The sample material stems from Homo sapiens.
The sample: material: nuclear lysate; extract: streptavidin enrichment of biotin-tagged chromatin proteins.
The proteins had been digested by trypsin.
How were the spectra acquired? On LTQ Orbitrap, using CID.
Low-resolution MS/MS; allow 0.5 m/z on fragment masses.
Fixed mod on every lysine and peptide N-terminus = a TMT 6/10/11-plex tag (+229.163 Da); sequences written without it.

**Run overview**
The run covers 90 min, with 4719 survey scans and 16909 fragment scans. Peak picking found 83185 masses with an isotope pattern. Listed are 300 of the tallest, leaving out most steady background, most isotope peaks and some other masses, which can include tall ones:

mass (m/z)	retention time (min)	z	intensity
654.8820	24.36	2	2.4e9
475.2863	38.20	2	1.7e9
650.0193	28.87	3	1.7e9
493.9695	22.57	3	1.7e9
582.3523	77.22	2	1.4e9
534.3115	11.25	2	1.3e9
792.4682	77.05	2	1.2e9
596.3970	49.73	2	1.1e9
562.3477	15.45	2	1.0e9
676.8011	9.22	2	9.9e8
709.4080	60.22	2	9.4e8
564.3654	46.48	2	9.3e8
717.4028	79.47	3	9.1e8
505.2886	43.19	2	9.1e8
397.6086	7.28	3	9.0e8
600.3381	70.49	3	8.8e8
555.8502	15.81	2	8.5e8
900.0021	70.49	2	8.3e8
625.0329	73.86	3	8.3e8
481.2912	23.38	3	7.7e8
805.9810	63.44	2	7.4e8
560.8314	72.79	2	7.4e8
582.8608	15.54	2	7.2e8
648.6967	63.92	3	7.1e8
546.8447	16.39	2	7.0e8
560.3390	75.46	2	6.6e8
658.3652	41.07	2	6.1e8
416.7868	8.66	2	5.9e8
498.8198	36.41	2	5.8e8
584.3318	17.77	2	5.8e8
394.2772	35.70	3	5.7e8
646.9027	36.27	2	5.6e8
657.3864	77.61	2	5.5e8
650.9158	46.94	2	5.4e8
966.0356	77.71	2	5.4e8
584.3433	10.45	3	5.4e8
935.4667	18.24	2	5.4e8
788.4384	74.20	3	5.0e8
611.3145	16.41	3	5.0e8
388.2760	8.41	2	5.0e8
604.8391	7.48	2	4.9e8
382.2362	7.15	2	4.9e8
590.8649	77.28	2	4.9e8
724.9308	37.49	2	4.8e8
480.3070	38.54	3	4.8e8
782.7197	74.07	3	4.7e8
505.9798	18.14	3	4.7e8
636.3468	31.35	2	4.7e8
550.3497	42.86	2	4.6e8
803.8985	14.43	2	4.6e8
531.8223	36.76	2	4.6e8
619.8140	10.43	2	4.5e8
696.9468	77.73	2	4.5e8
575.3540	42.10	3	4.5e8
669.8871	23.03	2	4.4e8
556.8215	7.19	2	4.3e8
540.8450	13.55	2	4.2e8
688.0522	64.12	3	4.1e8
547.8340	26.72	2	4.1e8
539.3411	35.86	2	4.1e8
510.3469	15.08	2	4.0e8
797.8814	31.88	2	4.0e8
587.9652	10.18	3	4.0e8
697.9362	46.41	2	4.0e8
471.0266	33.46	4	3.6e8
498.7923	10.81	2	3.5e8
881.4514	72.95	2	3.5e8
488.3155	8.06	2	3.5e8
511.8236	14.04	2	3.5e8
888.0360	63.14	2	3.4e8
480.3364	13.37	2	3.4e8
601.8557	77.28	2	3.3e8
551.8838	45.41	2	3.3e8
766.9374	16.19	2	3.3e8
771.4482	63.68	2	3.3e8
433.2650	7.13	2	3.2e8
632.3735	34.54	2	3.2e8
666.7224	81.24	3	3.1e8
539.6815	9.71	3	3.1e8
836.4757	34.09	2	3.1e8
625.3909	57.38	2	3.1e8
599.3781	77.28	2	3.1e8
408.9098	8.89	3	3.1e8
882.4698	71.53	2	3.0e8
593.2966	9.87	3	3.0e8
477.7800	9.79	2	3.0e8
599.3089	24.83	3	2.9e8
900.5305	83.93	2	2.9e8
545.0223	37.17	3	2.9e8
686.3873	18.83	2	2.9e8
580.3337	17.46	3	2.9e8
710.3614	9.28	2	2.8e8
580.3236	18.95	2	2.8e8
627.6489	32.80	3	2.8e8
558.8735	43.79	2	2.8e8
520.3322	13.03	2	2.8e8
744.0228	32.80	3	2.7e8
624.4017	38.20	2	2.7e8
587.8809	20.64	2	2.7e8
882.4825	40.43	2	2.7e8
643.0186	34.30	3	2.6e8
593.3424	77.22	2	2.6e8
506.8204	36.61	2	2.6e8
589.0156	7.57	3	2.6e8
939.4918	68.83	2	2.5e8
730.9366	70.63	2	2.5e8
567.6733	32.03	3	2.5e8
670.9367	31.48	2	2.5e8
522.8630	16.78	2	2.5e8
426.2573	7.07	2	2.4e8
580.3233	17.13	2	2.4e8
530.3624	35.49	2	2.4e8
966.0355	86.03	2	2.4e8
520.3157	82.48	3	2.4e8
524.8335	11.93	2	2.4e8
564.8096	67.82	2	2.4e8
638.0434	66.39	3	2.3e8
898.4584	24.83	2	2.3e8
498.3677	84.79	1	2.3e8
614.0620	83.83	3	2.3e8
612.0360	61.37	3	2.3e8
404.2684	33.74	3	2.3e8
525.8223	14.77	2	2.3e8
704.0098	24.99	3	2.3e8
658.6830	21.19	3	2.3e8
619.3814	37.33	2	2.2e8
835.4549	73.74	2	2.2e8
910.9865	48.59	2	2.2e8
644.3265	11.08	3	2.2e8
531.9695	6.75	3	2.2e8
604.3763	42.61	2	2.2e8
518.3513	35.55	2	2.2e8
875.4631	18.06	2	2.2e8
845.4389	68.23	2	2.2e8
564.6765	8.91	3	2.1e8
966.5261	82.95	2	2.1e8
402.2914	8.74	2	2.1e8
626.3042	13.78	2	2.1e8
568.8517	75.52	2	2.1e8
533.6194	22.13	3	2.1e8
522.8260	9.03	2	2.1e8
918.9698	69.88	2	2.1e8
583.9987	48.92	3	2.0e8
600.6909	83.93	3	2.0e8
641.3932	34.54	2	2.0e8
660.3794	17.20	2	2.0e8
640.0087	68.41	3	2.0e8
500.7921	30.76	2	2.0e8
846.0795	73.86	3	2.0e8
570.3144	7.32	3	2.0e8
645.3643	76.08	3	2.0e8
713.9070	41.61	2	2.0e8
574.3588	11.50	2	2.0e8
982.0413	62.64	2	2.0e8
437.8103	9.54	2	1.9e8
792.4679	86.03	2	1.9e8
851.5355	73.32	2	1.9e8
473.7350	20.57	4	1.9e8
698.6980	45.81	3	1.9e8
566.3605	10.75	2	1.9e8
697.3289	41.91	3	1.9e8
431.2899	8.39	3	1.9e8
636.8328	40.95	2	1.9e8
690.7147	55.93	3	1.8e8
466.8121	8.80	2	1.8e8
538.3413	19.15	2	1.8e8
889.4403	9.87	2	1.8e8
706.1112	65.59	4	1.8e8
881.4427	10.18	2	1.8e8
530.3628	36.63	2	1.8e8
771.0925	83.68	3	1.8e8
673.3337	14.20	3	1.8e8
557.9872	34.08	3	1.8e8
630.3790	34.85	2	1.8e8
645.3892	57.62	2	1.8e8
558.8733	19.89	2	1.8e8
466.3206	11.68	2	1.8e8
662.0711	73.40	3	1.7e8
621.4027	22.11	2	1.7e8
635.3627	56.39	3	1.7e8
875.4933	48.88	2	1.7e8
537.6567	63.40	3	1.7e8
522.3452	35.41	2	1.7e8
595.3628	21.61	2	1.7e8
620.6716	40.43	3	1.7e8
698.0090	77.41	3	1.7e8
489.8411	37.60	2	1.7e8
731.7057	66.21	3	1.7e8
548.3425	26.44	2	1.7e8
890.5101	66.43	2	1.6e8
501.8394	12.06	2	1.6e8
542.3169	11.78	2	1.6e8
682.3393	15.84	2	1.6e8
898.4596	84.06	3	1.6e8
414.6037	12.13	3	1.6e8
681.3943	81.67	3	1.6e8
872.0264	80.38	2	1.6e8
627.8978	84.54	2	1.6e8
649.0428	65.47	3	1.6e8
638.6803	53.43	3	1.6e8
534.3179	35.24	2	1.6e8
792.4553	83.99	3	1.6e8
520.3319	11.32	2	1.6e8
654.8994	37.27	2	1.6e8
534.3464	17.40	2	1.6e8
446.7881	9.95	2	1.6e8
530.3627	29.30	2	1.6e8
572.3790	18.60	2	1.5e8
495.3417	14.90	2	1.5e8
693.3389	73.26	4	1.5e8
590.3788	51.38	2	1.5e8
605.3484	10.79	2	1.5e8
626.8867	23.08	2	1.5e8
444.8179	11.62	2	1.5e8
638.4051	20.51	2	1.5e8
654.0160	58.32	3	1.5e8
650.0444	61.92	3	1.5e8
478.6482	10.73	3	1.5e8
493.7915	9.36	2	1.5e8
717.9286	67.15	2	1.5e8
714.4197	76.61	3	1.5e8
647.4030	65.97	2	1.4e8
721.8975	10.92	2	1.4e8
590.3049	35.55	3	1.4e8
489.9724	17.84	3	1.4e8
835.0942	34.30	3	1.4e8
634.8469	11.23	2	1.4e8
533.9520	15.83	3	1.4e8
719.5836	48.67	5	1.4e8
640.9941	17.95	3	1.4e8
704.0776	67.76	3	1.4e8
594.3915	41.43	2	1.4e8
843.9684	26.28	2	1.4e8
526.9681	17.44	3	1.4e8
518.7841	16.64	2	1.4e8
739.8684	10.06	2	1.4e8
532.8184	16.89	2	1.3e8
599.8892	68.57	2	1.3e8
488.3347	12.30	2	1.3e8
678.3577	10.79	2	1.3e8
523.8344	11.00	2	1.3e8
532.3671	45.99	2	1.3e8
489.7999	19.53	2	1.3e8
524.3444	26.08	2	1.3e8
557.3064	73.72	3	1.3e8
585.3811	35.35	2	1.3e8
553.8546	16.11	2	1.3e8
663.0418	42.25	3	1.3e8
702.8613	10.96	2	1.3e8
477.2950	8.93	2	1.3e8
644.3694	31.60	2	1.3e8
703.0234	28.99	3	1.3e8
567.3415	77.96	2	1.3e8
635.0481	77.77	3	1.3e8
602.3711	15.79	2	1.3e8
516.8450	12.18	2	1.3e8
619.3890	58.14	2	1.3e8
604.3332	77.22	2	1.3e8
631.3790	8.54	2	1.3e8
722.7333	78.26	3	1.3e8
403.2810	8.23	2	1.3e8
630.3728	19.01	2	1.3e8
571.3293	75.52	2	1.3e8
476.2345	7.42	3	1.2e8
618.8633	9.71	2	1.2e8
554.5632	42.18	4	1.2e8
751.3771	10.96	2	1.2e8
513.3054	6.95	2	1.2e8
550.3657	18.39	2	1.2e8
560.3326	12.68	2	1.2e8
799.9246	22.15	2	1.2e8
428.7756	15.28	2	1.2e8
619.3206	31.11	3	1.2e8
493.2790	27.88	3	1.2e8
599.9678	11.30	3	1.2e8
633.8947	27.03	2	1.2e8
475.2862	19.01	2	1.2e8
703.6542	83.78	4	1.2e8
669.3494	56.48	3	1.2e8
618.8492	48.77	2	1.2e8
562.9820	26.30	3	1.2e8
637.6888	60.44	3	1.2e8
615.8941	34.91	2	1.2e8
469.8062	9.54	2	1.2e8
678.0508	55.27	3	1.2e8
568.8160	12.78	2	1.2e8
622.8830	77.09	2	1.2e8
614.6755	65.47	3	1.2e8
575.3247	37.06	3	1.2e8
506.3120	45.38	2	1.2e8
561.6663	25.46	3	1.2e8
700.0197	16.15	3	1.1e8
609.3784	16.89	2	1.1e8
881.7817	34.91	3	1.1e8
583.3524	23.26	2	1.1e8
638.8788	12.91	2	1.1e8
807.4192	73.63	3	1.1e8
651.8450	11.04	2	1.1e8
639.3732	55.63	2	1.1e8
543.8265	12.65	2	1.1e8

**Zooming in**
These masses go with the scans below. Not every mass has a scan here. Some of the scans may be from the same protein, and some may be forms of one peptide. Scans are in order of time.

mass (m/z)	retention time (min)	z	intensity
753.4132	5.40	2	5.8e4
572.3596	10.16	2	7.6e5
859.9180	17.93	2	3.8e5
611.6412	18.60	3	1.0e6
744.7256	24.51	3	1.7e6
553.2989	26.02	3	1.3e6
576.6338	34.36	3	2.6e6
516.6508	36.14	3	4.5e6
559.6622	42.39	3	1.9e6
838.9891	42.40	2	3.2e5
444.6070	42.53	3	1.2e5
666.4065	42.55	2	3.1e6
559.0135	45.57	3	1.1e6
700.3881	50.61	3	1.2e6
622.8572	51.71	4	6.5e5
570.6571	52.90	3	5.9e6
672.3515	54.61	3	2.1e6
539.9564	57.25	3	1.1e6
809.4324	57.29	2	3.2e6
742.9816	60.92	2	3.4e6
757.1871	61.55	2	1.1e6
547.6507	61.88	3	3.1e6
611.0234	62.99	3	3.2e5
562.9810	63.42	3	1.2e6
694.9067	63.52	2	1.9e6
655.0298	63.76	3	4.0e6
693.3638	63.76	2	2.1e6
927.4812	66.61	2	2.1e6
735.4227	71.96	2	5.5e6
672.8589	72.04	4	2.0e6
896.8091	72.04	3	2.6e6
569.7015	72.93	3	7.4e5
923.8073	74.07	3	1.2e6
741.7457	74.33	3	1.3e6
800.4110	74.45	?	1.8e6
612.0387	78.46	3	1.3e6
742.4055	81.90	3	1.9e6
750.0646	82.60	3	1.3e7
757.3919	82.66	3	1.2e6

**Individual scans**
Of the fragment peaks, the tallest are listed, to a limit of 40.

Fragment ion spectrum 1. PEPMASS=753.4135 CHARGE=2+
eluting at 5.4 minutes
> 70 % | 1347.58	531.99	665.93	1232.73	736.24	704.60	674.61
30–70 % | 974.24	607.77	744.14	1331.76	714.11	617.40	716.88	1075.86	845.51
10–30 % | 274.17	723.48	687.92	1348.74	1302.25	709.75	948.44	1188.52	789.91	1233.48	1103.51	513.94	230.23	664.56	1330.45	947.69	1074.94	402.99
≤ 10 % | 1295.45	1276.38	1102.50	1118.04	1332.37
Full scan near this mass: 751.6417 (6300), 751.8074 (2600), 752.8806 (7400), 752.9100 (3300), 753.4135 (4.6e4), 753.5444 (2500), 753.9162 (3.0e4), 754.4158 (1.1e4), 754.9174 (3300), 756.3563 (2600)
Possible identities:
- EKEEEEVR	95%
Protein: DnaJ homolog subfamily C member 2 (DNAJC2, Q99543)
Peak assignments:
| m/z | ion |
|---|---|
| 274.17 | y2+ |
| 402.99 | y3+ |
| 531.99 | y4+ |
| 744.14 | p-H2O++ |
| 845.51 | b3+ |
| 1103.51 | b5+ |
| 1232.73 | b6+ |
| 1331.76 | b7+ |

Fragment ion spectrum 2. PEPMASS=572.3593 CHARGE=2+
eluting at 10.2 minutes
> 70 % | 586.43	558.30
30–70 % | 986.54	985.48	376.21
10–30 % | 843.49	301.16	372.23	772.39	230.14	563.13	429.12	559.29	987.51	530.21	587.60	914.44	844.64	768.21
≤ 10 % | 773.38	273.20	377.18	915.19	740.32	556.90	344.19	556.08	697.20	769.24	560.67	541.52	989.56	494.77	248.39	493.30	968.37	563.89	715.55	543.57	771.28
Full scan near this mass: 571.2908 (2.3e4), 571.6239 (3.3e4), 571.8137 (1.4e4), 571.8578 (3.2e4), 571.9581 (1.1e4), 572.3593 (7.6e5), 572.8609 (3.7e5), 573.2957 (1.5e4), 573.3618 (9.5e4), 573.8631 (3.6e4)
Possible identities:
- AAGEPIK	90%
- AAGEPLK	5%
These differ only by I and L, which have the same mass.
Protein: DnaJ homolog subfamily C member 2 (DNAJC2, Q99543) (or a close relative)
Peak assignments, assuming the first:
| m/z | ion |
|---|---|
| 273.20 | a1+ |
| 301.16 | b1+ |
| 344.19 | a2+ |
| 372.23 | b2+ |
| 376.21 | y1+ |
| 377.18 | y1+ M+1 |
| 429.12 | b3+ |
| 558.30 | b4+ |
| 559.29 | b4+ M+1 |
| 563.13 | p-H2O++ |
| 586.43 | y3+ |
| 587.60 | y3+ M+1 |
| 715.55 | y4+ |
| 740.32 | a6+ |
| 772.39 | y5+ |
| 773.38 | y5+ M+1 |
| 843.49 | y6+ |
| 844.64 | y6+ M+1 |

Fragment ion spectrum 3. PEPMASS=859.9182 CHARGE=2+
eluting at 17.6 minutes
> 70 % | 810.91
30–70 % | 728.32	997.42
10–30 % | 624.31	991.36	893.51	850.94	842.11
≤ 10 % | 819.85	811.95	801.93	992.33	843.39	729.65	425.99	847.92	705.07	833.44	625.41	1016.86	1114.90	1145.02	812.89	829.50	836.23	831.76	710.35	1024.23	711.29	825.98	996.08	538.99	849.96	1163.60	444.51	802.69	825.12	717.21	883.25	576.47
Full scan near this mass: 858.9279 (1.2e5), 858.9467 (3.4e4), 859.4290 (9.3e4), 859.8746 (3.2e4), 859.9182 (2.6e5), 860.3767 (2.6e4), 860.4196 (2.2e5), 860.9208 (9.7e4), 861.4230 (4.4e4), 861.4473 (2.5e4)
Possible identities: unidentified

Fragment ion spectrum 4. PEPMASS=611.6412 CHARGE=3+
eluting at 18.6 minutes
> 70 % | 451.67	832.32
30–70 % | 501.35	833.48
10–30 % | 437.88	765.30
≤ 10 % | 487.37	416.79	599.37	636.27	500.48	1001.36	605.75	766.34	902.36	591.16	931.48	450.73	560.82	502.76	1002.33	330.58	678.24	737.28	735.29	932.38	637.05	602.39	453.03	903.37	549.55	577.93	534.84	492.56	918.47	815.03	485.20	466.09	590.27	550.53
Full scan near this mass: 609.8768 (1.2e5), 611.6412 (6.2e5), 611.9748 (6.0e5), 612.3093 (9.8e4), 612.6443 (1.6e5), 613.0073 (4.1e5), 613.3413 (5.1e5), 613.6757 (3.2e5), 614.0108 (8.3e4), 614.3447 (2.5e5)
Possible identities: unassigned

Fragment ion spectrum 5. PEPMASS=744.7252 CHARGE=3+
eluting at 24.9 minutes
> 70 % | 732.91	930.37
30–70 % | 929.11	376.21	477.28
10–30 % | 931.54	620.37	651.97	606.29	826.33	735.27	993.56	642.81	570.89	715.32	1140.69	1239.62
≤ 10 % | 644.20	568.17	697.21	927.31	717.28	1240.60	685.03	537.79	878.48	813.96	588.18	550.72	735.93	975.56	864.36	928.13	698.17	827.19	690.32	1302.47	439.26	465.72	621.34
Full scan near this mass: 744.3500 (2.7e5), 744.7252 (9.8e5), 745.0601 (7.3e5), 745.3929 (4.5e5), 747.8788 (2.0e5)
Possible identities:
- SPTEASQPIVEEEETK	99%
Protein: Probable ATP-dependent RNA helicase DDX47 (DDX47, Q9H0S4)
Peak assignments:
| m/z | ion |
|---|---|
| 376.21 | y1+ |
| 465.72 | b7++ |
| 477.28 | y2+ |
| 570.89 | b9++ |
| 606.29 | y3+ |
| 620.37 | b10++ |
| 642.81 | y9-H2O++ |
| 644.20 | b4+ |
| 651.97 | y9++ |
| 685.03 | b11++ |
| 715.32 | b5+ |
| 717.28 | y4-H2O+ |
| 735.27 | y4+ |
| 813.96 | b13++ |
| 864.36 | y5+ |
| 878.48 | b14++ |
| 929.11 | b15++ |
| 930.37 | b7+ |
| 931.54 | b7+ M+1 |
| 975.56 | y6-H2O+ |
| 993.56 | y6+ |
| 1140.69 | b9+ |
| 1239.62 | b10+ |
| 1240.60 | b10+ M+1 |

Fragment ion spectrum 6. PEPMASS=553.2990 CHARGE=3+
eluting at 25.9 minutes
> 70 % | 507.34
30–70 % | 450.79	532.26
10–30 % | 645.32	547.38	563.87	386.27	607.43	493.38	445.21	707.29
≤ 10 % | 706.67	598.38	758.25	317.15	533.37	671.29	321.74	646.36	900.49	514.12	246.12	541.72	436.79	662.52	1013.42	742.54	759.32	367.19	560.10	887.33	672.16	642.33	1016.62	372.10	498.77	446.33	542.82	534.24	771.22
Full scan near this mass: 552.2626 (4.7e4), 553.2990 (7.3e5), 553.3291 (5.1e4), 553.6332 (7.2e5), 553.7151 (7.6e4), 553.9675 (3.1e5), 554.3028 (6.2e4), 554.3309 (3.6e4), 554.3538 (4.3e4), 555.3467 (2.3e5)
Possible identities:
- HFQEELLSQAAR	99%
Protein: Intermembrane lipid transfer protein VPS13D (VPS13D, Q5THJ4)
Peak assignments:
| m/z | ion |
|---|---|
| 246.12 | y2+ |
| 317.15 | y3+ |
| 321.74 | b3++ |
| 367.19 | b1+ |
| 386.27 | b4++ |
| 445.21 | y4+ |
| 446.33 | y4+ M+1 |
| 450.79 | b5++ |
| 507.34 | b6++ |
| 532.26 | y5+ |
| 533.37 | y5+ M+1 |
| 547.38 | p-H2O+++ |
| 563.87 | b7++ or y10-H2O++ |
| 598.38 | b8-H2O++ |
| 607.43 | b8++ |
| 642.33 | b3+ |
| 645.32 | y6+ |
| 671.29 | b9++ |
| 707.29 | b10++ |
| 742.54 | b11++ |
| 887.33 | y8+ |
| 900.49 | b5+ |
| 1013.42 | b6+ |
| 1016.62 | y9+ |

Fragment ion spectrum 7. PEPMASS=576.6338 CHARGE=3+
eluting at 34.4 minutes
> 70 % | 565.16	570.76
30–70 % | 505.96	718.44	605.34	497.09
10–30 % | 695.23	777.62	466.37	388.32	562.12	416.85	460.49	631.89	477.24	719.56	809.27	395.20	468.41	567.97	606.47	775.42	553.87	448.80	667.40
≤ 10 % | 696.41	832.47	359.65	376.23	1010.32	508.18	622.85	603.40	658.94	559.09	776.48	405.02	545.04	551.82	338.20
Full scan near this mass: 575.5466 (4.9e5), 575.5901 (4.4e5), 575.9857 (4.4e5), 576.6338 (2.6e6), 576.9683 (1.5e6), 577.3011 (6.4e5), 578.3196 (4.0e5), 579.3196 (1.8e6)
Possible identities:
- LYVIGGSNNDAGYR	99%
Protein: Kelch-like protein 22 (KLHL22, Q53GT1)
Peak assignments:
| m/z | ion |
|---|---|
| 338.20 | y2+ |
| 359.65 | b4++ |
| 388.32 | b5++ |
| 395.20 | y3+ |
| 405.02 | y7++ |
| 416.85 | b6++ |
| 448.80 | y8++ |
| 460.49 | b7++ |
| 477.24 | y9++ |
| 505.96 | y10++ |
| 508.18 | b8-H2O++ |
| 562.12 | y11++ |
| 565.16 | b9-H2O++ |
| 570.76 | p-H2O+++ |
| 605.34 | b3+ |
| 606.47 | b3+ M+1 |
| 622.85 | b10-H2O++ |
| 631.89 | b10++ |
| 667.40 | b11++ |
| 695.23 | y6+ |
| 696.41 | y6+ M+1 |
| 718.44 | b4+ |
| 719.56 | b4+ M+1 |
| 775.42 | b5+ |
| 776.48 | b5+ M+1 |
| 777.62 | b13++ |
| 809.27 | y7+ |
| 832.47 | b6+ |
| 1010.32 | y10+ |

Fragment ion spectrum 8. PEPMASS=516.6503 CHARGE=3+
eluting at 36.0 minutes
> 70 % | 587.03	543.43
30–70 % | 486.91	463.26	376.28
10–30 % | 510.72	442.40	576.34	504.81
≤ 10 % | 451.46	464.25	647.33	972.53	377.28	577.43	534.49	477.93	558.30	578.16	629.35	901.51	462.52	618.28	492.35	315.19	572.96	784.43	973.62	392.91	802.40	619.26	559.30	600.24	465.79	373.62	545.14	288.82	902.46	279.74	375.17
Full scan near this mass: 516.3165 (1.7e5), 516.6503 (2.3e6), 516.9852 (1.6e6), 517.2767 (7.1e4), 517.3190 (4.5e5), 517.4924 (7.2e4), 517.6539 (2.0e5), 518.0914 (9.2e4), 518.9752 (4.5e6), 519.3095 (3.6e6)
Possible identities: no confident match

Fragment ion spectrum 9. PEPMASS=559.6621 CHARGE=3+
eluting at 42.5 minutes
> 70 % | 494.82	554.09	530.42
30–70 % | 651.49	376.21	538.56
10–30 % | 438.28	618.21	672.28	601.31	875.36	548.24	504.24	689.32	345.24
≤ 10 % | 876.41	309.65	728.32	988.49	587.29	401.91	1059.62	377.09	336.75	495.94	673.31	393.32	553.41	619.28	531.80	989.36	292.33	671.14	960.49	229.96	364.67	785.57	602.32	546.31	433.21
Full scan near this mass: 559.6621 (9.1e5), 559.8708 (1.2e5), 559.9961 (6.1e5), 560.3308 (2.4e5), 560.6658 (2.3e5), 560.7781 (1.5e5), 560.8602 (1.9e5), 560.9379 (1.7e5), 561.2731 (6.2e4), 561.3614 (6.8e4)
Possible identities:
- ELAQGFLANQK	99%
Protein: RB1-inducible coiled-coil protein 1 (RB1CC1, Q8TDY2)
Peak assignments:
| m/z | ion |
|---|---|
| 309.65 | y3++ |
| 345.24 | y4++ |
| 364.67 | b5++ |
| 376.21 | y1+ |
| 377.09 | y1+ M+1 |
| 401.91 | y5++ |
| 438.28 | b6++ |
| 494.82 | b7++ |
| 504.24 | y2+ |
| 530.42 | b8++ |
| 587.29 | b9++ |
| 601.31 | y3-NH3+ |
| 602.32 | y3-NH3+ M+1 |
| 618.21 | y3+ |
| 619.28 | y3+ M+1 |
| 651.49 | b10++ |
| 672.28 | y4-NH3+ |
| 673.31 | y4-NH3+ M+1 |
| 689.32 | y4+ |
| 728.32 | b5+ |
| 875.36 | b6+ |
| 876.41 | b6+ M+1 |
| 988.49 | b7+ |
| 989.36 | b7+ M+1 |
| 1059.62 | b8+ |

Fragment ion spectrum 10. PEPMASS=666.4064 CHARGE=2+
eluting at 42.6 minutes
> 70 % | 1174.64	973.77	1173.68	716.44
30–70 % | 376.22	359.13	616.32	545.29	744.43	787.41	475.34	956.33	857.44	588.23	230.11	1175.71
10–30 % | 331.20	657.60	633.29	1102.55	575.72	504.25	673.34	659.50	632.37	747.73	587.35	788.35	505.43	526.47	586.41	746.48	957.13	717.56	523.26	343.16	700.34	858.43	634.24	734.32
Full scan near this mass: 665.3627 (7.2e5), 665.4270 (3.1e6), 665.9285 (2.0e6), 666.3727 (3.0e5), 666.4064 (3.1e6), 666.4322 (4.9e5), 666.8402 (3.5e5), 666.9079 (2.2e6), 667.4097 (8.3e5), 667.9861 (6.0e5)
Possible identities:
- EWAGALVK	99%
Protein: RB1-inducible coiled-coil protein 1 (RB1CC1, Q8TDY2)
Peak assignments:
| m/z | ion |
|---|---|
| 331.20 | a1+ |
| 359.13 | b1+ |
| 376.22 | y1+ |
| 475.34 | y2+ |
| 545.29 | b2+ |
| 588.23 | a3+ |
| 616.32 | b3+ |
| 657.60 | p-H2O++ |
| 659.50 | y4+ |
| 673.34 | b4+ |
| 716.44 | y5+ |
| 717.56 | y5+ M+1 |
| 744.43 | b5+ |
| 787.41 | y6+ |
| 788.35 | y6+ M+1 |
| 857.44 | b6+ |
| 858.43 | b6+ M+1 |
| 973.77 | y7+ |

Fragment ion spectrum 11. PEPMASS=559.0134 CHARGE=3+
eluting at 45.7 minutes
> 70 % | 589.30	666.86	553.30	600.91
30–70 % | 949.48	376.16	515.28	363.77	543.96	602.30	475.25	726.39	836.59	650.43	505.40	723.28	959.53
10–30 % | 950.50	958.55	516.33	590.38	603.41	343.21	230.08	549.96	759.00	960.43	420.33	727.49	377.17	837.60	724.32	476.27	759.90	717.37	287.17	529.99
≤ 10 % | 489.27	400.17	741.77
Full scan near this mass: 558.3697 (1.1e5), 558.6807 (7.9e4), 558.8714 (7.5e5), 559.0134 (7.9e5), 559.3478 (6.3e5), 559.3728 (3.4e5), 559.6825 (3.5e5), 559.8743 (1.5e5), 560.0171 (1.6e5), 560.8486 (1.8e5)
Possible identities:
- LPPEGILHNVK	99%
Protein: Intermembrane lipid transfer protein VPS13D (VPS13D, Q5THJ4)
Peak assignments:
| m/z | ion |
|---|---|
| 343.21 | b1+ |
| 363.77 | y4++ |
| 376.16 | y1+ |
| 377.17 | y1+ M+1 |
| 420.33 | y5++ |
| 475.25 | y2+ |
| 476.27 | y2+ M+1 |
| 505.40 | y7++ |
| 543.96 | b8++ |
| 553.30 | p-H2O+++ |
| 589.30 | y3+ |
| 590.38 | y3+ M+1 |
| 600.91 | b9++ |
| 650.43 | b10++ |
| 666.86 | y10++ |
| 723.28 | b5+ |
| 724.32 | b5+ M+1 |
| 726.39 | y4+ |
| 727.49 | y4+ M+1 |
| 949.48 | b7+ |
| 950.50 | b7+ M+1 |

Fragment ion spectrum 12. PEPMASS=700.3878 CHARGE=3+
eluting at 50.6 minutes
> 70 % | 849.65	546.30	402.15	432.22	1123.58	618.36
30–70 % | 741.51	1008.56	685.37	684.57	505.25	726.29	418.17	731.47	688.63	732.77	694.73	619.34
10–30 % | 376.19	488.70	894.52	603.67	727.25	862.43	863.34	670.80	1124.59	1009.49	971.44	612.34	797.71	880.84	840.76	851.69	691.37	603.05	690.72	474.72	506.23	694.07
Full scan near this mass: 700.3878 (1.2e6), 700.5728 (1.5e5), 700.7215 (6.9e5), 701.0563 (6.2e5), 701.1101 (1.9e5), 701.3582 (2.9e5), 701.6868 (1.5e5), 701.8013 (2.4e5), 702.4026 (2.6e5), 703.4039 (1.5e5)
Possible identities:
- GDPIGGHIN[+0.9840]NYLLEK	95%
- GDPIGGHINN[+0.9840]YLLEK	5%
These differ only in where the modification sits.
Protein: Unconventional myosin-Id (MYO1D, O94832)
Peak assignments, assuming the first:
| m/z | ion |
|---|---|
| 376.19 | y1+ |
| 402.15 | b2+ |
| 432.22 | b7++ |
| 488.70 | b8++ |
| 505.25 | y2+ |
| 506.23 | y2+ M+1 |
| 546.30 | b9++ |
| 603.67 | b10++ |
| 612.34 | b4+ |
| 618.36 | y3+ |
| 619.34 | y3+ M+1 |
| 684.57 | b11++ |
| 694.73 | p-H2O+++ |
| 726.29 | b6+ |
| 731.47 | y4+ |
| 741.51 | b12++ |
| 797.71 | b13++ |
| 849.65 | y13++ |
| 862.43 | b14++ |
| 894.52 | y5+ |
| 1008.56 | y6+ |
| 1009.49 | y6+ M+1 |
| 1123.58 | y7+ |
| 1124.59 | y7+ M+1 |

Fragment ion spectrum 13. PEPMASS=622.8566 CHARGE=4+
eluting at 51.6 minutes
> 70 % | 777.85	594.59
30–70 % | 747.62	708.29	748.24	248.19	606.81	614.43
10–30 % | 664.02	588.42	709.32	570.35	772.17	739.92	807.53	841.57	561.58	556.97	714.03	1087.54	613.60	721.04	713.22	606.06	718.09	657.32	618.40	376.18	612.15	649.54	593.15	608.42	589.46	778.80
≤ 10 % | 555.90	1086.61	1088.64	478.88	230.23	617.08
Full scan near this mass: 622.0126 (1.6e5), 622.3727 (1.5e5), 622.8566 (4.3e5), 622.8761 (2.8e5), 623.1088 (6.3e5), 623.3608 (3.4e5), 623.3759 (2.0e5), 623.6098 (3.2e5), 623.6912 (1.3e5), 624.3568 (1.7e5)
Possible identities: unidentified

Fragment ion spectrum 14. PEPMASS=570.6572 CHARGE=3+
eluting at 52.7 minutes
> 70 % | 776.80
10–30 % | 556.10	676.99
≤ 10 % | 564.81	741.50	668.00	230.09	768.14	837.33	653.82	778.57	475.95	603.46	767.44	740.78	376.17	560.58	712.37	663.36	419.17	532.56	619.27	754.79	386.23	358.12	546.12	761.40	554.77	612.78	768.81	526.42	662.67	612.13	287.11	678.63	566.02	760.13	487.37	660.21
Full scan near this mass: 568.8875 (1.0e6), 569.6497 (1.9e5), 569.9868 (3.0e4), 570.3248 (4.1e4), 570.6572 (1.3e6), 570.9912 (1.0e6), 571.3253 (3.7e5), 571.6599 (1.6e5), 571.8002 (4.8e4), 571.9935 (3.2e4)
Possible identities:
- GVWSTLPVNEK and a sodium ion in place of a proton (+21.982 Da), position not fixed by the fragments	40%
- something unlisted	60%
Protein: YTH domain-containing protein 1 (YTHDC1, Q96MU7), if the peptide is right
Peak assignments:
| m/z | ion |
|---|---|
| 376.17 | y1+ |
| 419.17 | y5++ |
| 475.95 | y6++ |
| 564.81 | p-H2O+++ |
| 653.82 | y9-H2O++ |
| 668.00 | b10++ |
| 712.37 | y10++ |
| 837.33 | y5+ |

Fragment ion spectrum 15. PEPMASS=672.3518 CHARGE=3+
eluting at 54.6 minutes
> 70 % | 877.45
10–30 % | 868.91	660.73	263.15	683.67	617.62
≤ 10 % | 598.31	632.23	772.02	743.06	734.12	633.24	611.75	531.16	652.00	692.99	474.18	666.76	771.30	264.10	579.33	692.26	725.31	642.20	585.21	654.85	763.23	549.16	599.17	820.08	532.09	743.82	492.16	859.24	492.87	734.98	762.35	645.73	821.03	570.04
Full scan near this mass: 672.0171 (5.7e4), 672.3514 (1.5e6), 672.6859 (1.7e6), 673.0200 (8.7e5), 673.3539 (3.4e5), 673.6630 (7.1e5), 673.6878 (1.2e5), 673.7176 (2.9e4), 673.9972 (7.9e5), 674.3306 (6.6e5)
Possible identities:
- EYQPHVIVSTTGPNPF	99%
Protein: Alpha-adducin (ADD1, P35611)
Peak assignments:
| m/z | ion |
|---|---|
| 263.15 | y2+ |
| 474.18 | y4+ |
| 531.16 | y5+ |
| 532.09 | y5+ M+1 |
| 598.31 | b8++ |
| 683.67 | y13++ or b10-H2O++ |
| 692.26 | b10++ |
| 743.06 | b11++ |
| 771.30 | b12++ |
| 877.45 | b14++ |

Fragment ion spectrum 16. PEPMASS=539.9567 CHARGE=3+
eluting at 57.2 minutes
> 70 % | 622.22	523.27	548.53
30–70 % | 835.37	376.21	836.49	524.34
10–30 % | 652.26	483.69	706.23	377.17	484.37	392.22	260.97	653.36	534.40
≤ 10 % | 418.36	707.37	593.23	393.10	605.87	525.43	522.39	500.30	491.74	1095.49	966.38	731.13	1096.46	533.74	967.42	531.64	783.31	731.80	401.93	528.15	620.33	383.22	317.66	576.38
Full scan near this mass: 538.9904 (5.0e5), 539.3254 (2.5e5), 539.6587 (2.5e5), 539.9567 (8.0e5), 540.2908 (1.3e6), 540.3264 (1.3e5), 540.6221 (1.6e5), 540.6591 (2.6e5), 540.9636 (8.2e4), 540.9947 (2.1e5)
Possible identities:
- EAYLEMEFK	99%
Protein: Zinc finger protein 638 (ZNF638, Q14966)
Peak assignments:
| m/z | ion |
|---|---|
| 376.21 | y1+ |
| 377.17 | y1+ M+1 |
| 383.22 | y4-H2O++ |
| 392.22 | y4++ |
| 418.36 | b5++ |
| 483.69 | b6++ |
| 523.27 | y2+ |
| 524.34 | y2+ M+1 |
| 548.53 | b7++ |
| 593.23 | b3+ |
| 622.22 | b8++ |
| 652.26 | y3+ |
| 653.36 | y3+ M+1 |
| 706.23 | b4+ |
| 783.31 | y4+ |
| 835.37 | b5+ |
| 966.38 | b6+ |
| 1095.49 | b7+ |

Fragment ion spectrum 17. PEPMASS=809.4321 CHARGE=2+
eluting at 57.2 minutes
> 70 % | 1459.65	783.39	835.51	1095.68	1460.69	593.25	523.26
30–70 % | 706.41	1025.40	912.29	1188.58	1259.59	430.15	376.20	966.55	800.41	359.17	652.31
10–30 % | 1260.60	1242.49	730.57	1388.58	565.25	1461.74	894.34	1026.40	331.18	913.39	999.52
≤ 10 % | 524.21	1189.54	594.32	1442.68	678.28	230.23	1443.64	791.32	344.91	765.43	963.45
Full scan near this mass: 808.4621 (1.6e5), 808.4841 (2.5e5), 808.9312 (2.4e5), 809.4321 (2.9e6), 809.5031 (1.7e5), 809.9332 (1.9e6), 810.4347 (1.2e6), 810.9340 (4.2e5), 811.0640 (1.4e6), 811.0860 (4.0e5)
The same neutral mass as scan 16, in a different charge state and at about the same time. Recurring here: that scan's b3+, b4+, b5+, b6+, y1+, y2+, y3+ and y4+.
Possible identities:
- EAYLEMEFK	99%
Protein: Zinc finger protein 638 (ZNF638, Q14966)
Peak assignments:
| m/z | ion |
|---|---|
| 331.18 | a1+ |
| 359.17 | b1+ |
| 376.20 | y1+ |
| 430.15 | b2+ |
| 523.26 | y2+ |
| 524.21 | y2+ M+1 |
| 565.25 | a3+ |
| 593.25 | b3+ |
| 594.32 | b3+ M+1 |
| 652.31 | y3+ |
| 678.28 | a4+ |
| 706.41 | b4+ |
| 765.43 | y4-H2O+ |
| 783.39 | y4+ |
| 800.41 | p-H2O++ |
| 835.51 | b5+ |
| 894.34 | y5-H2O+ |
| 912.29 | y5+ |
| 913.39 | y5+ M+1 |
| 966.55 | b6+ |
| 1025.40 | y6+ |
| 1026.40 | y6+ M+1 |
| 1188.58 | y7+ |
| 1189.54 | y7+ M+1 |
| 1242.49 | b8+ |
| 1259.59 | y8+ |
| 1260.60 | y8+ M+1 |

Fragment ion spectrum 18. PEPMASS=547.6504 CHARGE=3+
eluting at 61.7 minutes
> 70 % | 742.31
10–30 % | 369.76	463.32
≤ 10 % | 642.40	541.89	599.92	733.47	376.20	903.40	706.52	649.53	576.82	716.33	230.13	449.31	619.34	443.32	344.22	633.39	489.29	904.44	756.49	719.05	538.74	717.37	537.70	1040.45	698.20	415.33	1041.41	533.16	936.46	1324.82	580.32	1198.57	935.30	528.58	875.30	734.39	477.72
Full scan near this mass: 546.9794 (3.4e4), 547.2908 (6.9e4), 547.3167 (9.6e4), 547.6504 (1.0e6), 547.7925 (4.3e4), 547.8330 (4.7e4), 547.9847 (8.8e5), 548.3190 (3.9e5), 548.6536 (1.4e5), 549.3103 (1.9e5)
Possible identities:
- NVPFSELNLK + a sodium ion in place of a proton (+21.982 Da) (site open)	90%
Protein: Zinc finger protein 638 (ZNF638, Q14966)
Peak assignments:
| m/z | ion |
|---|---|
| 344.22 | b1+ |
| 376.20 | y1+ |
| 443.32 | b2+ |
| 463.32 | b6++ |
| 489.29 | y2+ |
| 541.89 | p-H2O+++ |
| 576.82 | b8++ |
| 599.92 | y8++ |
| 633.39 | b9++ |
| 649.53 | y9++ |
| 716.33 | y4+ |
| 717.37 | y4+ M+1 |
| 756.49 | b5-H2O+ |
| 1198.57 | y8+ |

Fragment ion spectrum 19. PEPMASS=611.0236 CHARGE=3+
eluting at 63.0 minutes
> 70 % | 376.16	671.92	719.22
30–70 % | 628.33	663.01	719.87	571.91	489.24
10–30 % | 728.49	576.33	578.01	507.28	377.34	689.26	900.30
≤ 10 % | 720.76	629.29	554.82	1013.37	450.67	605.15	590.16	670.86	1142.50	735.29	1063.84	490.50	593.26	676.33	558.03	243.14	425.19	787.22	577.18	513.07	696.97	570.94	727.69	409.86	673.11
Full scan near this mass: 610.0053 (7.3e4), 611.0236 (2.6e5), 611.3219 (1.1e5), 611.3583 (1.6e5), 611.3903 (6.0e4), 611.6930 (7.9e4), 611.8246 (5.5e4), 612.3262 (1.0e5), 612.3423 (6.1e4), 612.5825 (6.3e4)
Possible identities:
- QEDNAIIEISLK	99%
Protein: Tetratricopeptide repeat protein 19, mitochondrial (TTC19, Q6DKK2)
Peak assignments:
| m/z | ion |
|---|---|
| 376.16 | y1+ |
| 377.34 | y1+ M+1 |
| 409.86 | y5++ |
| 450.67 | b6++ |
| 489.24 | y2+ |
| 507.28 | b7++ |
| 571.91 | b8++ |
| 576.33 | y3+ |
| 577.18 | y3+ M+1 |
| 628.33 | b9++ |
| 663.01 | b10-H2O++ |
| 671.92 | b10++ |
| 689.26 | y4+ |
| 719.22 | b11-H2O++ |
| 728.49 | b11++ or y11-H2O++ |
| 787.22 | b5+ |
| 900.30 | b6+ |
| 1013.37 | b7+ |
| 1142.50 | b8+ |

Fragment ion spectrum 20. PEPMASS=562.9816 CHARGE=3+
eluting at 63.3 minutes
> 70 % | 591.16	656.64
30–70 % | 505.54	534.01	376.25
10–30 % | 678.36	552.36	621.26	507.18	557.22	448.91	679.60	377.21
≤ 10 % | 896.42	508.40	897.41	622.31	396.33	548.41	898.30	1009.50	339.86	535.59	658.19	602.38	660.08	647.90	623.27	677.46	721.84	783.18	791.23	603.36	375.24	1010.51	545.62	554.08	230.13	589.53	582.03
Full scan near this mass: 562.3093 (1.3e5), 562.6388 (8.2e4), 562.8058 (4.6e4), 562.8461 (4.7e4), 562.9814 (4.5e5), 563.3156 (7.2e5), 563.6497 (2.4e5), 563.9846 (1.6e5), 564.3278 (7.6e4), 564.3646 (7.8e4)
Possible identities:
- ATMSYLLGGGMK	99%
Protein: Tetratricopeptide repeat protein 19, mitochondrial (TTC19, Q6DKK2)
Peak assignments:
| m/z | ion |
|---|---|
| 339.86 | y5++ |
| 376.25 | y1+ |
| 377.21 | y1+ M+1 |
| 396.33 | y6++ |
| 448.91 | b6++ |
| 505.54 | b7++ |
| 507.18 | y2+ |
| 534.01 | b8++ |
| 557.22 | p-H2O+++ |
| 591.16 | b10++ |
| 602.38 | b4-H2O+ |
| 621.26 | y4+ |
| 622.31 | y4+ M+1 |
| 656.64 | b11++ |
| 678.36 | y5+ |
| 896.42 | b6+ |
| 1009.50 | b7+ |
| 1010.51 | b7+ M+1 |

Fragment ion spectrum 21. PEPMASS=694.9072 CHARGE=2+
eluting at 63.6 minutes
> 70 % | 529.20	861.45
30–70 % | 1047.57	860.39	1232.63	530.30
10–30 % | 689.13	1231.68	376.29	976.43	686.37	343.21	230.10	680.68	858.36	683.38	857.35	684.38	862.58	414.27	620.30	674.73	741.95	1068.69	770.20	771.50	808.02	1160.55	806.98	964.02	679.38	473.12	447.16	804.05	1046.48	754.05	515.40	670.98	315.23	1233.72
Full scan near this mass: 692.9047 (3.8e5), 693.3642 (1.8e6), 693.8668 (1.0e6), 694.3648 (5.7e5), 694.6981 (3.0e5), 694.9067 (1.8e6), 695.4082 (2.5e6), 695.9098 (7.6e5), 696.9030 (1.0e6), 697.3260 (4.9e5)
Possible identities:
- IADLQSPLFR	95%
Protein: Sacsin (SACS, Q9NZJ4)
Peak assignments:
| m/z | ion |
|---|---|
| 315.23 | a1+ |
| 343.21 | b1+ |
| 414.27 | b2+ |
| 529.20 | b3+ |
| 530.30 | b3+ M+1 |
| 857.35 | b6+ |
| 860.39 | y7+ |
| 1046.48 | y9+ |

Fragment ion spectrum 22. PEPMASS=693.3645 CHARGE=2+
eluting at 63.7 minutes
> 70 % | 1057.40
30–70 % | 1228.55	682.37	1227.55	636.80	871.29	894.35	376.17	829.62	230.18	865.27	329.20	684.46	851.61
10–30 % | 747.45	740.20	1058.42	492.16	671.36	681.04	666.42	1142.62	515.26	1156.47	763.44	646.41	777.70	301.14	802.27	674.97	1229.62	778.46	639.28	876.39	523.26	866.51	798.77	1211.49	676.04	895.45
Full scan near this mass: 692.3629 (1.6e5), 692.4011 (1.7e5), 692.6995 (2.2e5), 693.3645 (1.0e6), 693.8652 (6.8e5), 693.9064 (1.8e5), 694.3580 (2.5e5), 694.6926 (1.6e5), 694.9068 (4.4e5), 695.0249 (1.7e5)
Possible identities:
- VWMTFPYGR	99%
Protein: Vacuolar protein sorting-associated protein 8 homolog (VPS8, Q8N3P4)
Peak assignments:
| m/z | ion |
|---|---|
| 301.14 | a1+ |
| 329.20 | b1+ |
| 492.16 | y4+ |
| 515.26 | b2+ |
| 639.28 | y5+ |
| 646.41 | b3+ |
| 684.46 | p-H2O++ |
| 740.20 | y6+ |
| 747.45 | b4+ |
| 871.29 | y7+ |
| 876.39 | b5-H2O+ |
| 894.35 | b5+ |
| 895.45 | b5+ M+1 |
| 1057.40 | y8+ |
| 1058.42 | y8+ M+1 |
| 1211.49 | b8+ |

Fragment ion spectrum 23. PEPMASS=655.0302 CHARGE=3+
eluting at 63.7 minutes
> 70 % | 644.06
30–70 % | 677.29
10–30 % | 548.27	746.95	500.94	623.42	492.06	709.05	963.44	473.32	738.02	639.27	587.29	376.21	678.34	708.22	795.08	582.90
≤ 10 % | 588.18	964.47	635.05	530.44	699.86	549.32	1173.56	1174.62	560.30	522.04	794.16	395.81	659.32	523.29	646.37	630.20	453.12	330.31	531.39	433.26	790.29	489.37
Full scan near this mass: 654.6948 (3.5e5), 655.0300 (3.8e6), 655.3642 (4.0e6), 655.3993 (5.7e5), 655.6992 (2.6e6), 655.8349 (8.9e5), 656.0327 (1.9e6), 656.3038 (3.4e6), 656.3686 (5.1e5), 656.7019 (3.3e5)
Possible identities:
- FVVDGDTPLIEN[+0.9840]GK	98%
Protein: Unconventional myosin-Id (MYO1D, O94832)
Peak assignments:
| m/z | ion |
|---|---|
| 376.21 | y1+ |
| 395.81 | y5++ |
| 433.26 | y2+ |
| 473.32 | b7-H2O++ |
| 500.94 | y7++ |
| 548.27 | y3+ |
| 549.32 | y3+ M+1 |
| 587.29 | b9++ |
| 644.06 | b10++ |
| 659.32 | y4-H2O+ |
| 677.29 | y4+ |
| 678.34 | y4+ M+1 |
| 708.22 | b11++ |
| 790.29 | y5+ |
| 963.44 | b7+ |
| 964.47 | b7+ M+1 |
| 1173.56 | b9+ |
| 1174.62 | b9+ M+1 |

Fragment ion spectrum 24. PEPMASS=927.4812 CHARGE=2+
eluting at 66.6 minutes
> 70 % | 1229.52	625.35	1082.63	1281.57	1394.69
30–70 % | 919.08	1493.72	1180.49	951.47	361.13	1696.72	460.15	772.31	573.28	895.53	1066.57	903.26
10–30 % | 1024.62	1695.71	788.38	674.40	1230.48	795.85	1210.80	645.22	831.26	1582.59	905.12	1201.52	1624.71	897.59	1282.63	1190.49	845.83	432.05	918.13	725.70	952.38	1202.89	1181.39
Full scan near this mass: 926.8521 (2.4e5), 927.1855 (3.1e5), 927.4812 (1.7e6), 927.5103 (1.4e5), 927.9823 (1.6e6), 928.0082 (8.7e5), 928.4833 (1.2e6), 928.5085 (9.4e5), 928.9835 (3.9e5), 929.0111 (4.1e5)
Possible identities:
- MVLTNYMFPQQPR	99%
Protein: Erbin (ERBIN, Q96RT1)
Peak assignments:
| m/z | ion |
|---|---|
| 361.13 | b1+ |
| 460.15 | b2+ |
| 573.28 | b3+ |
| 625.35 | y5+ |
| 674.40 | b4+ |
| 772.31 | y6+ |
| 788.38 | b5+ |
| 903.26 | y7+ |
| 951.47 | b6+ |
| 952.38 | b6+ M+1 |
| 1066.57 | y8+ |
| 1082.63 | b7+ |
| 1180.49 | y9+ |
| 1181.39 | y9+ M+1 |
| 1201.52 | a8+ |
| 1229.52 | b8+ |
| 1230.48 | b8+ M+1 |
| 1281.57 | y10+ |
| 1282.63 | y10+ M+1 |
| 1394.69 | y11+ |
| 1493.72 | y12+ |

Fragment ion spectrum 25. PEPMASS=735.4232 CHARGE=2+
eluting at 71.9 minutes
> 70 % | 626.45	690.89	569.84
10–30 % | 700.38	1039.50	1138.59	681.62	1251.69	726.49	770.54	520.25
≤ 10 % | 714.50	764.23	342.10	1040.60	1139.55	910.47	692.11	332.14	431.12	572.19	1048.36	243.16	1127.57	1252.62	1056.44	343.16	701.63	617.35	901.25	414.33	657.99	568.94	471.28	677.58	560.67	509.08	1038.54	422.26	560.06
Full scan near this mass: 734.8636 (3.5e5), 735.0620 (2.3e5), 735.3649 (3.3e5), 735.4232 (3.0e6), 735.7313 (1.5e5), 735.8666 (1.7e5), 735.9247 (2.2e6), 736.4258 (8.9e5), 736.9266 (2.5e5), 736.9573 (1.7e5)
Possible identities:
- LAGTQPLEVLEA	99%
Protein: Ubiquitin-like modifier-activating enzyme 1 (UBA1, P22314)
Peak assignments:
| m/z | ion |
|---|---|
| 332.14 | y3+ |
| 343.16 | b1+ |
| 414.33 | b2+ |
| 431.12 | y4+ |
| 471.28 | b3+ |
| 572.19 | b4+ |
| 700.38 | b5+ |
| 726.49 | p-H2O++ |
| 770.54 | y7+ |
| 910.47 | b7+ |
| 1038.54 | y10-H2O+ |
| 1039.50 | b8+ |
| 1040.60 | b8+ M+1 |
| 1056.44 | y10+ |
| 1127.57 | y11+ |
| 1138.59 | b9+ |
| 1139.55 | b9+ M+1 |
| 1251.69 | b10+ |
| 1252.62 | b10+ M+1 |

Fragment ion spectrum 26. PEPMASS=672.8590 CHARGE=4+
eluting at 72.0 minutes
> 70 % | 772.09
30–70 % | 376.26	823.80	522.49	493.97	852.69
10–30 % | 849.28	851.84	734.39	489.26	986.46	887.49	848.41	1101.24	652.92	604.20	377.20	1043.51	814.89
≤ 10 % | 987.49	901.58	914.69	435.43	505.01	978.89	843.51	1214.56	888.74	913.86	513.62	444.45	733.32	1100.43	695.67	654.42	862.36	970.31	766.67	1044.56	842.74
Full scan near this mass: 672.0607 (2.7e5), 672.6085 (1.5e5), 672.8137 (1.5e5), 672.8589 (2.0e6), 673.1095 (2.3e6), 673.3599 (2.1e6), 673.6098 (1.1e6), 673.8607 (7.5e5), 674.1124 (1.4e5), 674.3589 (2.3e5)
Possible identities:
- LESLSQVGPVNENVMEEDLK	90%
Protein: Zinc finger protein 638 (ZNF638, Q14966)
Peak assignments:
| m/z | ion |
|---|---|
| 376.26 | y1+ |
| 377.20 | y1+ M+1 |
| 489.26 | y2+ |
| 493.97 | b7++ |
| 522.49 | b8++ |
| 604.20 | y3+ or y8++ |
| 654.42 | b4-H2O+ |
| 733.32 | y4+ |
| 814.89 | y12-NH3++ or y12-H2O++ |
| 823.80 | y12++ |
| 848.41 | b14++ |
| 851.84 | y13++ |
| 862.36 | y5+ |
| 887.49 | b6+ |
| 901.58 | y14++ |
| 913.86 | b15++ |
| 978.89 | b16++ |
| 986.46 | b7+ |
| 987.49 | b7+ M+1 |
| 1043.51 | b8+ |
| 1044.56 | b8+ M+1 |

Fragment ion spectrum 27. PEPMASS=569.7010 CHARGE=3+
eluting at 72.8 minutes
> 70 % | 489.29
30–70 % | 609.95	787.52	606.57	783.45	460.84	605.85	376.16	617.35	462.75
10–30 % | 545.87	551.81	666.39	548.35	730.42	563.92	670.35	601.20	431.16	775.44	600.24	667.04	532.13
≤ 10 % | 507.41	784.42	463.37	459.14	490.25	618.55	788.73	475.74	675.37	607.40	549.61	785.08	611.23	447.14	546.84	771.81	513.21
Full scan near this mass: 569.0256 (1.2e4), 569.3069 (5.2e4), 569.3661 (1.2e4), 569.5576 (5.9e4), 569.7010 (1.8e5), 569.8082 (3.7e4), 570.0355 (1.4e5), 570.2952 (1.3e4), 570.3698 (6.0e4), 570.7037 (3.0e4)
Possible identities:
- VIEVLHGLQLK	99%
Protein: PHD finger protein 20 (PHF20, Q9BVI0)
Peak assignments:
| m/z | ion |
|---|---|
| 376.16 | y1+ |
| 460.84 | b6++ |
| 462.75 | y6++ |
| 489.29 | y2+ |
| 490.25 | y2+ M+1 |
| 545.87 | b8++ |
| 563.92 | p-H2O+++ |
| 609.95 | b9++ |
| 617.35 | y3+ |
| 666.39 | b10++ |
| 670.35 | b4+ |
| 730.42 | y4+ |
| 783.45 | b5+ |
| 784.42 | b5+ M+1 |
| 787.52 | y5+ |

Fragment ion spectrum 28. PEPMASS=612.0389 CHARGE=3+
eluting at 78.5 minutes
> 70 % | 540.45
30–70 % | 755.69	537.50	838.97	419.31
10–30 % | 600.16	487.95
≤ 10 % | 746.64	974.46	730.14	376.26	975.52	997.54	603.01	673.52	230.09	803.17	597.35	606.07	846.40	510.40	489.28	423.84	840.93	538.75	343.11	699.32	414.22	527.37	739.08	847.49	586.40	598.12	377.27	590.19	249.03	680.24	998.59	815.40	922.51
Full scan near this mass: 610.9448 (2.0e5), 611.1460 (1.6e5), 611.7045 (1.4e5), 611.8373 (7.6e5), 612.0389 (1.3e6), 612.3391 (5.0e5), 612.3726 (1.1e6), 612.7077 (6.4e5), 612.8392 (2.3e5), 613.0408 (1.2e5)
Possible identities:
- IAILDIEPQTLK + a sodium ion in place of a proton (+21.982 Da) (site open)	90%
Protein: 55 kDa erythrocyte membrane protein (MPP1, Q00013)
Peak assignments:
| m/z | ion |
|---|---|
| 343.11 | b1+ |
| 376.26 | y1+ |
| 377.27 | y1+ M+1 |
| 414.22 | b2+ |
| 489.28 | y2+ |
| 527.37 | b3+ |
| 540.45 | y7++ |
| 673.52 | b10++ |
| 730.14 | b11++ |
| 746.64 | y11++ |
| 755.69 | b5+ |

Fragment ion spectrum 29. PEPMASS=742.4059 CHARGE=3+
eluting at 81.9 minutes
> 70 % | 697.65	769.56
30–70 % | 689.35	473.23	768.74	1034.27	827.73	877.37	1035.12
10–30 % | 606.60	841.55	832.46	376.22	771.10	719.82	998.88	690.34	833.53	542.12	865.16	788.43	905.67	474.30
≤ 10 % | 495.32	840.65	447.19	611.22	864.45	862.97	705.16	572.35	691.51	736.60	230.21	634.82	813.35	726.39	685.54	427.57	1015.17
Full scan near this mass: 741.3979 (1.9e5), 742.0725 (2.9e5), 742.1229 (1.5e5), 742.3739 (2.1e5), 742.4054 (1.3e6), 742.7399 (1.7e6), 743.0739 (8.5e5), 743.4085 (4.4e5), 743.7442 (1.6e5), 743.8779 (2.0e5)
Possible identities:
- SVASDVPEELDFLVPK and a sodium ion in place of a proton (+21.982 Da), position not fixed by the fragments	90%
Protein: Zinc finger protein 638 (ZNF638, Q14966)
Peak assignments:
| m/z | ion |
|---|---|
| 376.22 | y1+ |
| 473.23 | y2+ |
| 474.30 | y2+ M+1 |
| 542.12 | y7++ |
| 572.35 | y3+ |
| 606.60 | y8++ |
| 685.54 | y4+ |
| 689.35 | b5+ |
| 690.34 | b5+ M+1 |
| 697.65 | b11++ |
| 719.82 | y10++ |
| 736.60 | p-H2O+++ |
| 768.74 | y11++ |
| 771.10 | b12++ |
| 788.43 | b6+ |
| 827.73 | b13++ |
| 832.46 | y5+ |
| 833.53 | y5+ M+1 |
| 877.37 | b14++ |
| 905.67 | y14++ |

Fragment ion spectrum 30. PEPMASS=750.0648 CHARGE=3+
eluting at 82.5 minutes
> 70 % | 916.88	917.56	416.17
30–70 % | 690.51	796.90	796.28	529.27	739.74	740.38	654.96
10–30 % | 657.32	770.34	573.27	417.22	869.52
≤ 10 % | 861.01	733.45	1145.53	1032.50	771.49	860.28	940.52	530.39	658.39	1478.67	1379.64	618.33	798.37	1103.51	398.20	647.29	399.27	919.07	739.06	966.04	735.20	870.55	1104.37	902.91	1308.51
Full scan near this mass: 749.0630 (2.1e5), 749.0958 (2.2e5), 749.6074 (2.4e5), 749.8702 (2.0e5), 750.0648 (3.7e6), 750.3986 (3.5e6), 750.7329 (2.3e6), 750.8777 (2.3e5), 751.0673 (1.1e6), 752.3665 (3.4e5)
Possible identities:
- SIGMDPSDIYAVIQIPGSR	99%
Protein: Zinc finger CCHC domain-containing protein 3 (ZCCHC3, Q9NUD5)
Peak assignments:
| m/z | ion |
|---|---|
| 398.20 | y4-H2O+ |
| 416.17 | y4+ |
| 417.22 | y4+ M+1 |
| 529.27 | y5+ |
| 530.39 | y5+ M+1 |
| 573.27 | b9++ |
| 618.33 | b4+ |
| 654.96 | b10++ |
| 657.32 | y6+ |
| 658.39 | y6+ M+1 |
| 690.51 | b11++ |
| 733.45 | b5+ |
| 739.74 | b12++ |
| 770.34 | y7+ |
| 771.49 | y7+ M+1 |
| 796.90 | b13++ |
| 860.28 | b14++ |
| 869.52 | y8+ |
| 870.55 | y8+ M+1 |
| 916.88 | b15++ |
| 940.52 | y9+ |
| 1032.50 | b8+ |
| 1103.51 | y10+ |
| 1104.37 | y10+ M+1 |
| 1145.53 | b9+ |
| 1308.51 | b10+ |
| 1379.64 | b11+ |
| 1478.67 | b12+ |

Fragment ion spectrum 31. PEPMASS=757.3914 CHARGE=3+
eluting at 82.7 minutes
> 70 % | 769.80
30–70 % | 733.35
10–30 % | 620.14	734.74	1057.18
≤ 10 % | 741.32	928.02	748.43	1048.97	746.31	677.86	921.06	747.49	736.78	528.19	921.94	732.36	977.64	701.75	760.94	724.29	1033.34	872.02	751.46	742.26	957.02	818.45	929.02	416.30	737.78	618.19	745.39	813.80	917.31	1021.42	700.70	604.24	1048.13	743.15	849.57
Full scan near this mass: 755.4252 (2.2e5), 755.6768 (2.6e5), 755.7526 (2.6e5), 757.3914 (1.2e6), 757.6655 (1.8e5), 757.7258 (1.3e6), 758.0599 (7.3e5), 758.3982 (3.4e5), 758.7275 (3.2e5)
Possible identities: no peptide assigned

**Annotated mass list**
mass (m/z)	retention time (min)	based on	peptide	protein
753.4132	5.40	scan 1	EKEEEEVR	DNAJC2
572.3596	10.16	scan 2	AAGEPIK	DNAJC2 (or a close relative)
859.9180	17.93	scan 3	unknown	-
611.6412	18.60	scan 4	unknown	-
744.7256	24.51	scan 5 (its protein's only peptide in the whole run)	SPTEASQPIVEEEETK	DDX47 (rests on one peptide)
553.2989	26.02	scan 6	HFQEELLSQAAR	VPS13D
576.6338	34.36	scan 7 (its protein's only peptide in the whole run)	LYVIGGSNNDAGYR	KLHL22 (rests on one peptide)
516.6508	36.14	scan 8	unknown	-
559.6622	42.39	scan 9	ELAQGFLANQK	RB1CC1
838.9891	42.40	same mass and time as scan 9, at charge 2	ELAQGFLANQK	RB1CC1
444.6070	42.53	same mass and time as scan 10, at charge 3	EWAGALVK	RB1CC1
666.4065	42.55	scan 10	EWAGALVK	RB1CC1
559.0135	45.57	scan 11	LPPEGILHNVK	VPS13D
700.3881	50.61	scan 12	GDPIGGHIN[+0.9840]NYLLEK (site uncertain)	MYO1D
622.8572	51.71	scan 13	unknown	-
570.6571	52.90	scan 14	GVWSTLPVNEK with a sodium ion in place of a proton (+21.982 Da); the site is not settled (only a guess)	YTHDC1, if the peptide is right
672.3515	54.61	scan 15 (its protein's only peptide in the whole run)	EYQPHVIVSTTGPNPF	ADD1 (rests on one peptide)
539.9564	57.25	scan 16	EAYLEMEFK	ZNF638
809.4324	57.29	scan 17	EAYLEMEFK	ZNF638
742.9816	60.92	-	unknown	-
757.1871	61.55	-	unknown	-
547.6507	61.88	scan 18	NVPFSELNLK with a sodium ion in place of a proton (+21.982 Da); the site is not settled	ZNF638
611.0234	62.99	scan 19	QEDNAIIEISLK	TTC19
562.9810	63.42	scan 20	ATMSYLLGGGMK	TTC19
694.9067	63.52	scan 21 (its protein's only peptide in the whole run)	IADLQSPLFR	SACS (rests on one peptide)
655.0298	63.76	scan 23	FVVDGDTPLIEN[+0.9840]GK	MYO1D
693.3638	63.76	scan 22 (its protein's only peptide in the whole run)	VWMTFPYGR	VPS8 (rests on one peptide)
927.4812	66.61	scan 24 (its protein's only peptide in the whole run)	MVLTNYMFPQQPR	ERBIN (rests on one peptide)
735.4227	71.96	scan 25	LAGTQPLEVLEA	UBA1
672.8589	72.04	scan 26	LESLSQVGPVNENVMEEDLK	ZNF638
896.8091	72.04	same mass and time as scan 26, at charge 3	LESLSQVGPVNENVMEEDLK	ZNF638
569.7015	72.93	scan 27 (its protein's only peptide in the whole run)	VIEVLHGLQLK	PHF20 (rests on one peptide)
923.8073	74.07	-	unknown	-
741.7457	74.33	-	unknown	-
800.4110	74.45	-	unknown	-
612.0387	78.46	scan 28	IAILDIEPQTLK, carrying a sodium ion in place of a proton (+21.982 Da) at an undetermined site	MPP1
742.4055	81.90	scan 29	SVASDVPEELDFLVPK, carrying a sodium ion in place of a proton (+21.982 Da) at an undetermined site	ZNF638
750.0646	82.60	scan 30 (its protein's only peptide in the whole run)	SIGMDPSDIYAVIQIPGSR	ZCCHC3 (rests on one peptide)
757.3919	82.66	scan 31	unknown	-

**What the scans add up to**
- Scans 1 and 2: 2 peptides of DnaJ homolog subfamily C member 2 (DNAJC2, Q99543). These scans cover residues 125-131 and 325-332 of its 621 residues. 1 of the peptides could also come from a close relative.
- Scans 6 and 11: 2 peptides of Intermembrane lipid transfer protein VPS13D (VPS13D, Q5THJ4). These scans cover residues 1846-1856 and 4052-4063 of its 4388 residues.
- Scans 9 and 10: 2 peptides of RB1-inducible coiled-coil protein 1 (RB1CC1, Q8TDY2). These scans cover residues 388-398 and 515-522 of its 1594 residues.
- Scans 12 and 23: 2 peptides of Unconventional myosin-Id (MYO1D, O94832). These scans cover residues 174-188 and 282-295 of its 1006 residues.
- Scans 16, 17, 18, 26 and 29: 4 peptides of Zinc finger protein 638 (ZNF638, Q14966). These scans cover residues 714-722, 1571-1580, 1821-1840 and 1910-1925 of its 1978 residues.
- Scans 19 and 20: 2 peptides of Tetratricopeptide repeat protein 19, mitochondrial (TTC19, Q6DKK2). These scans cover residues 161-184 of its 380 residues.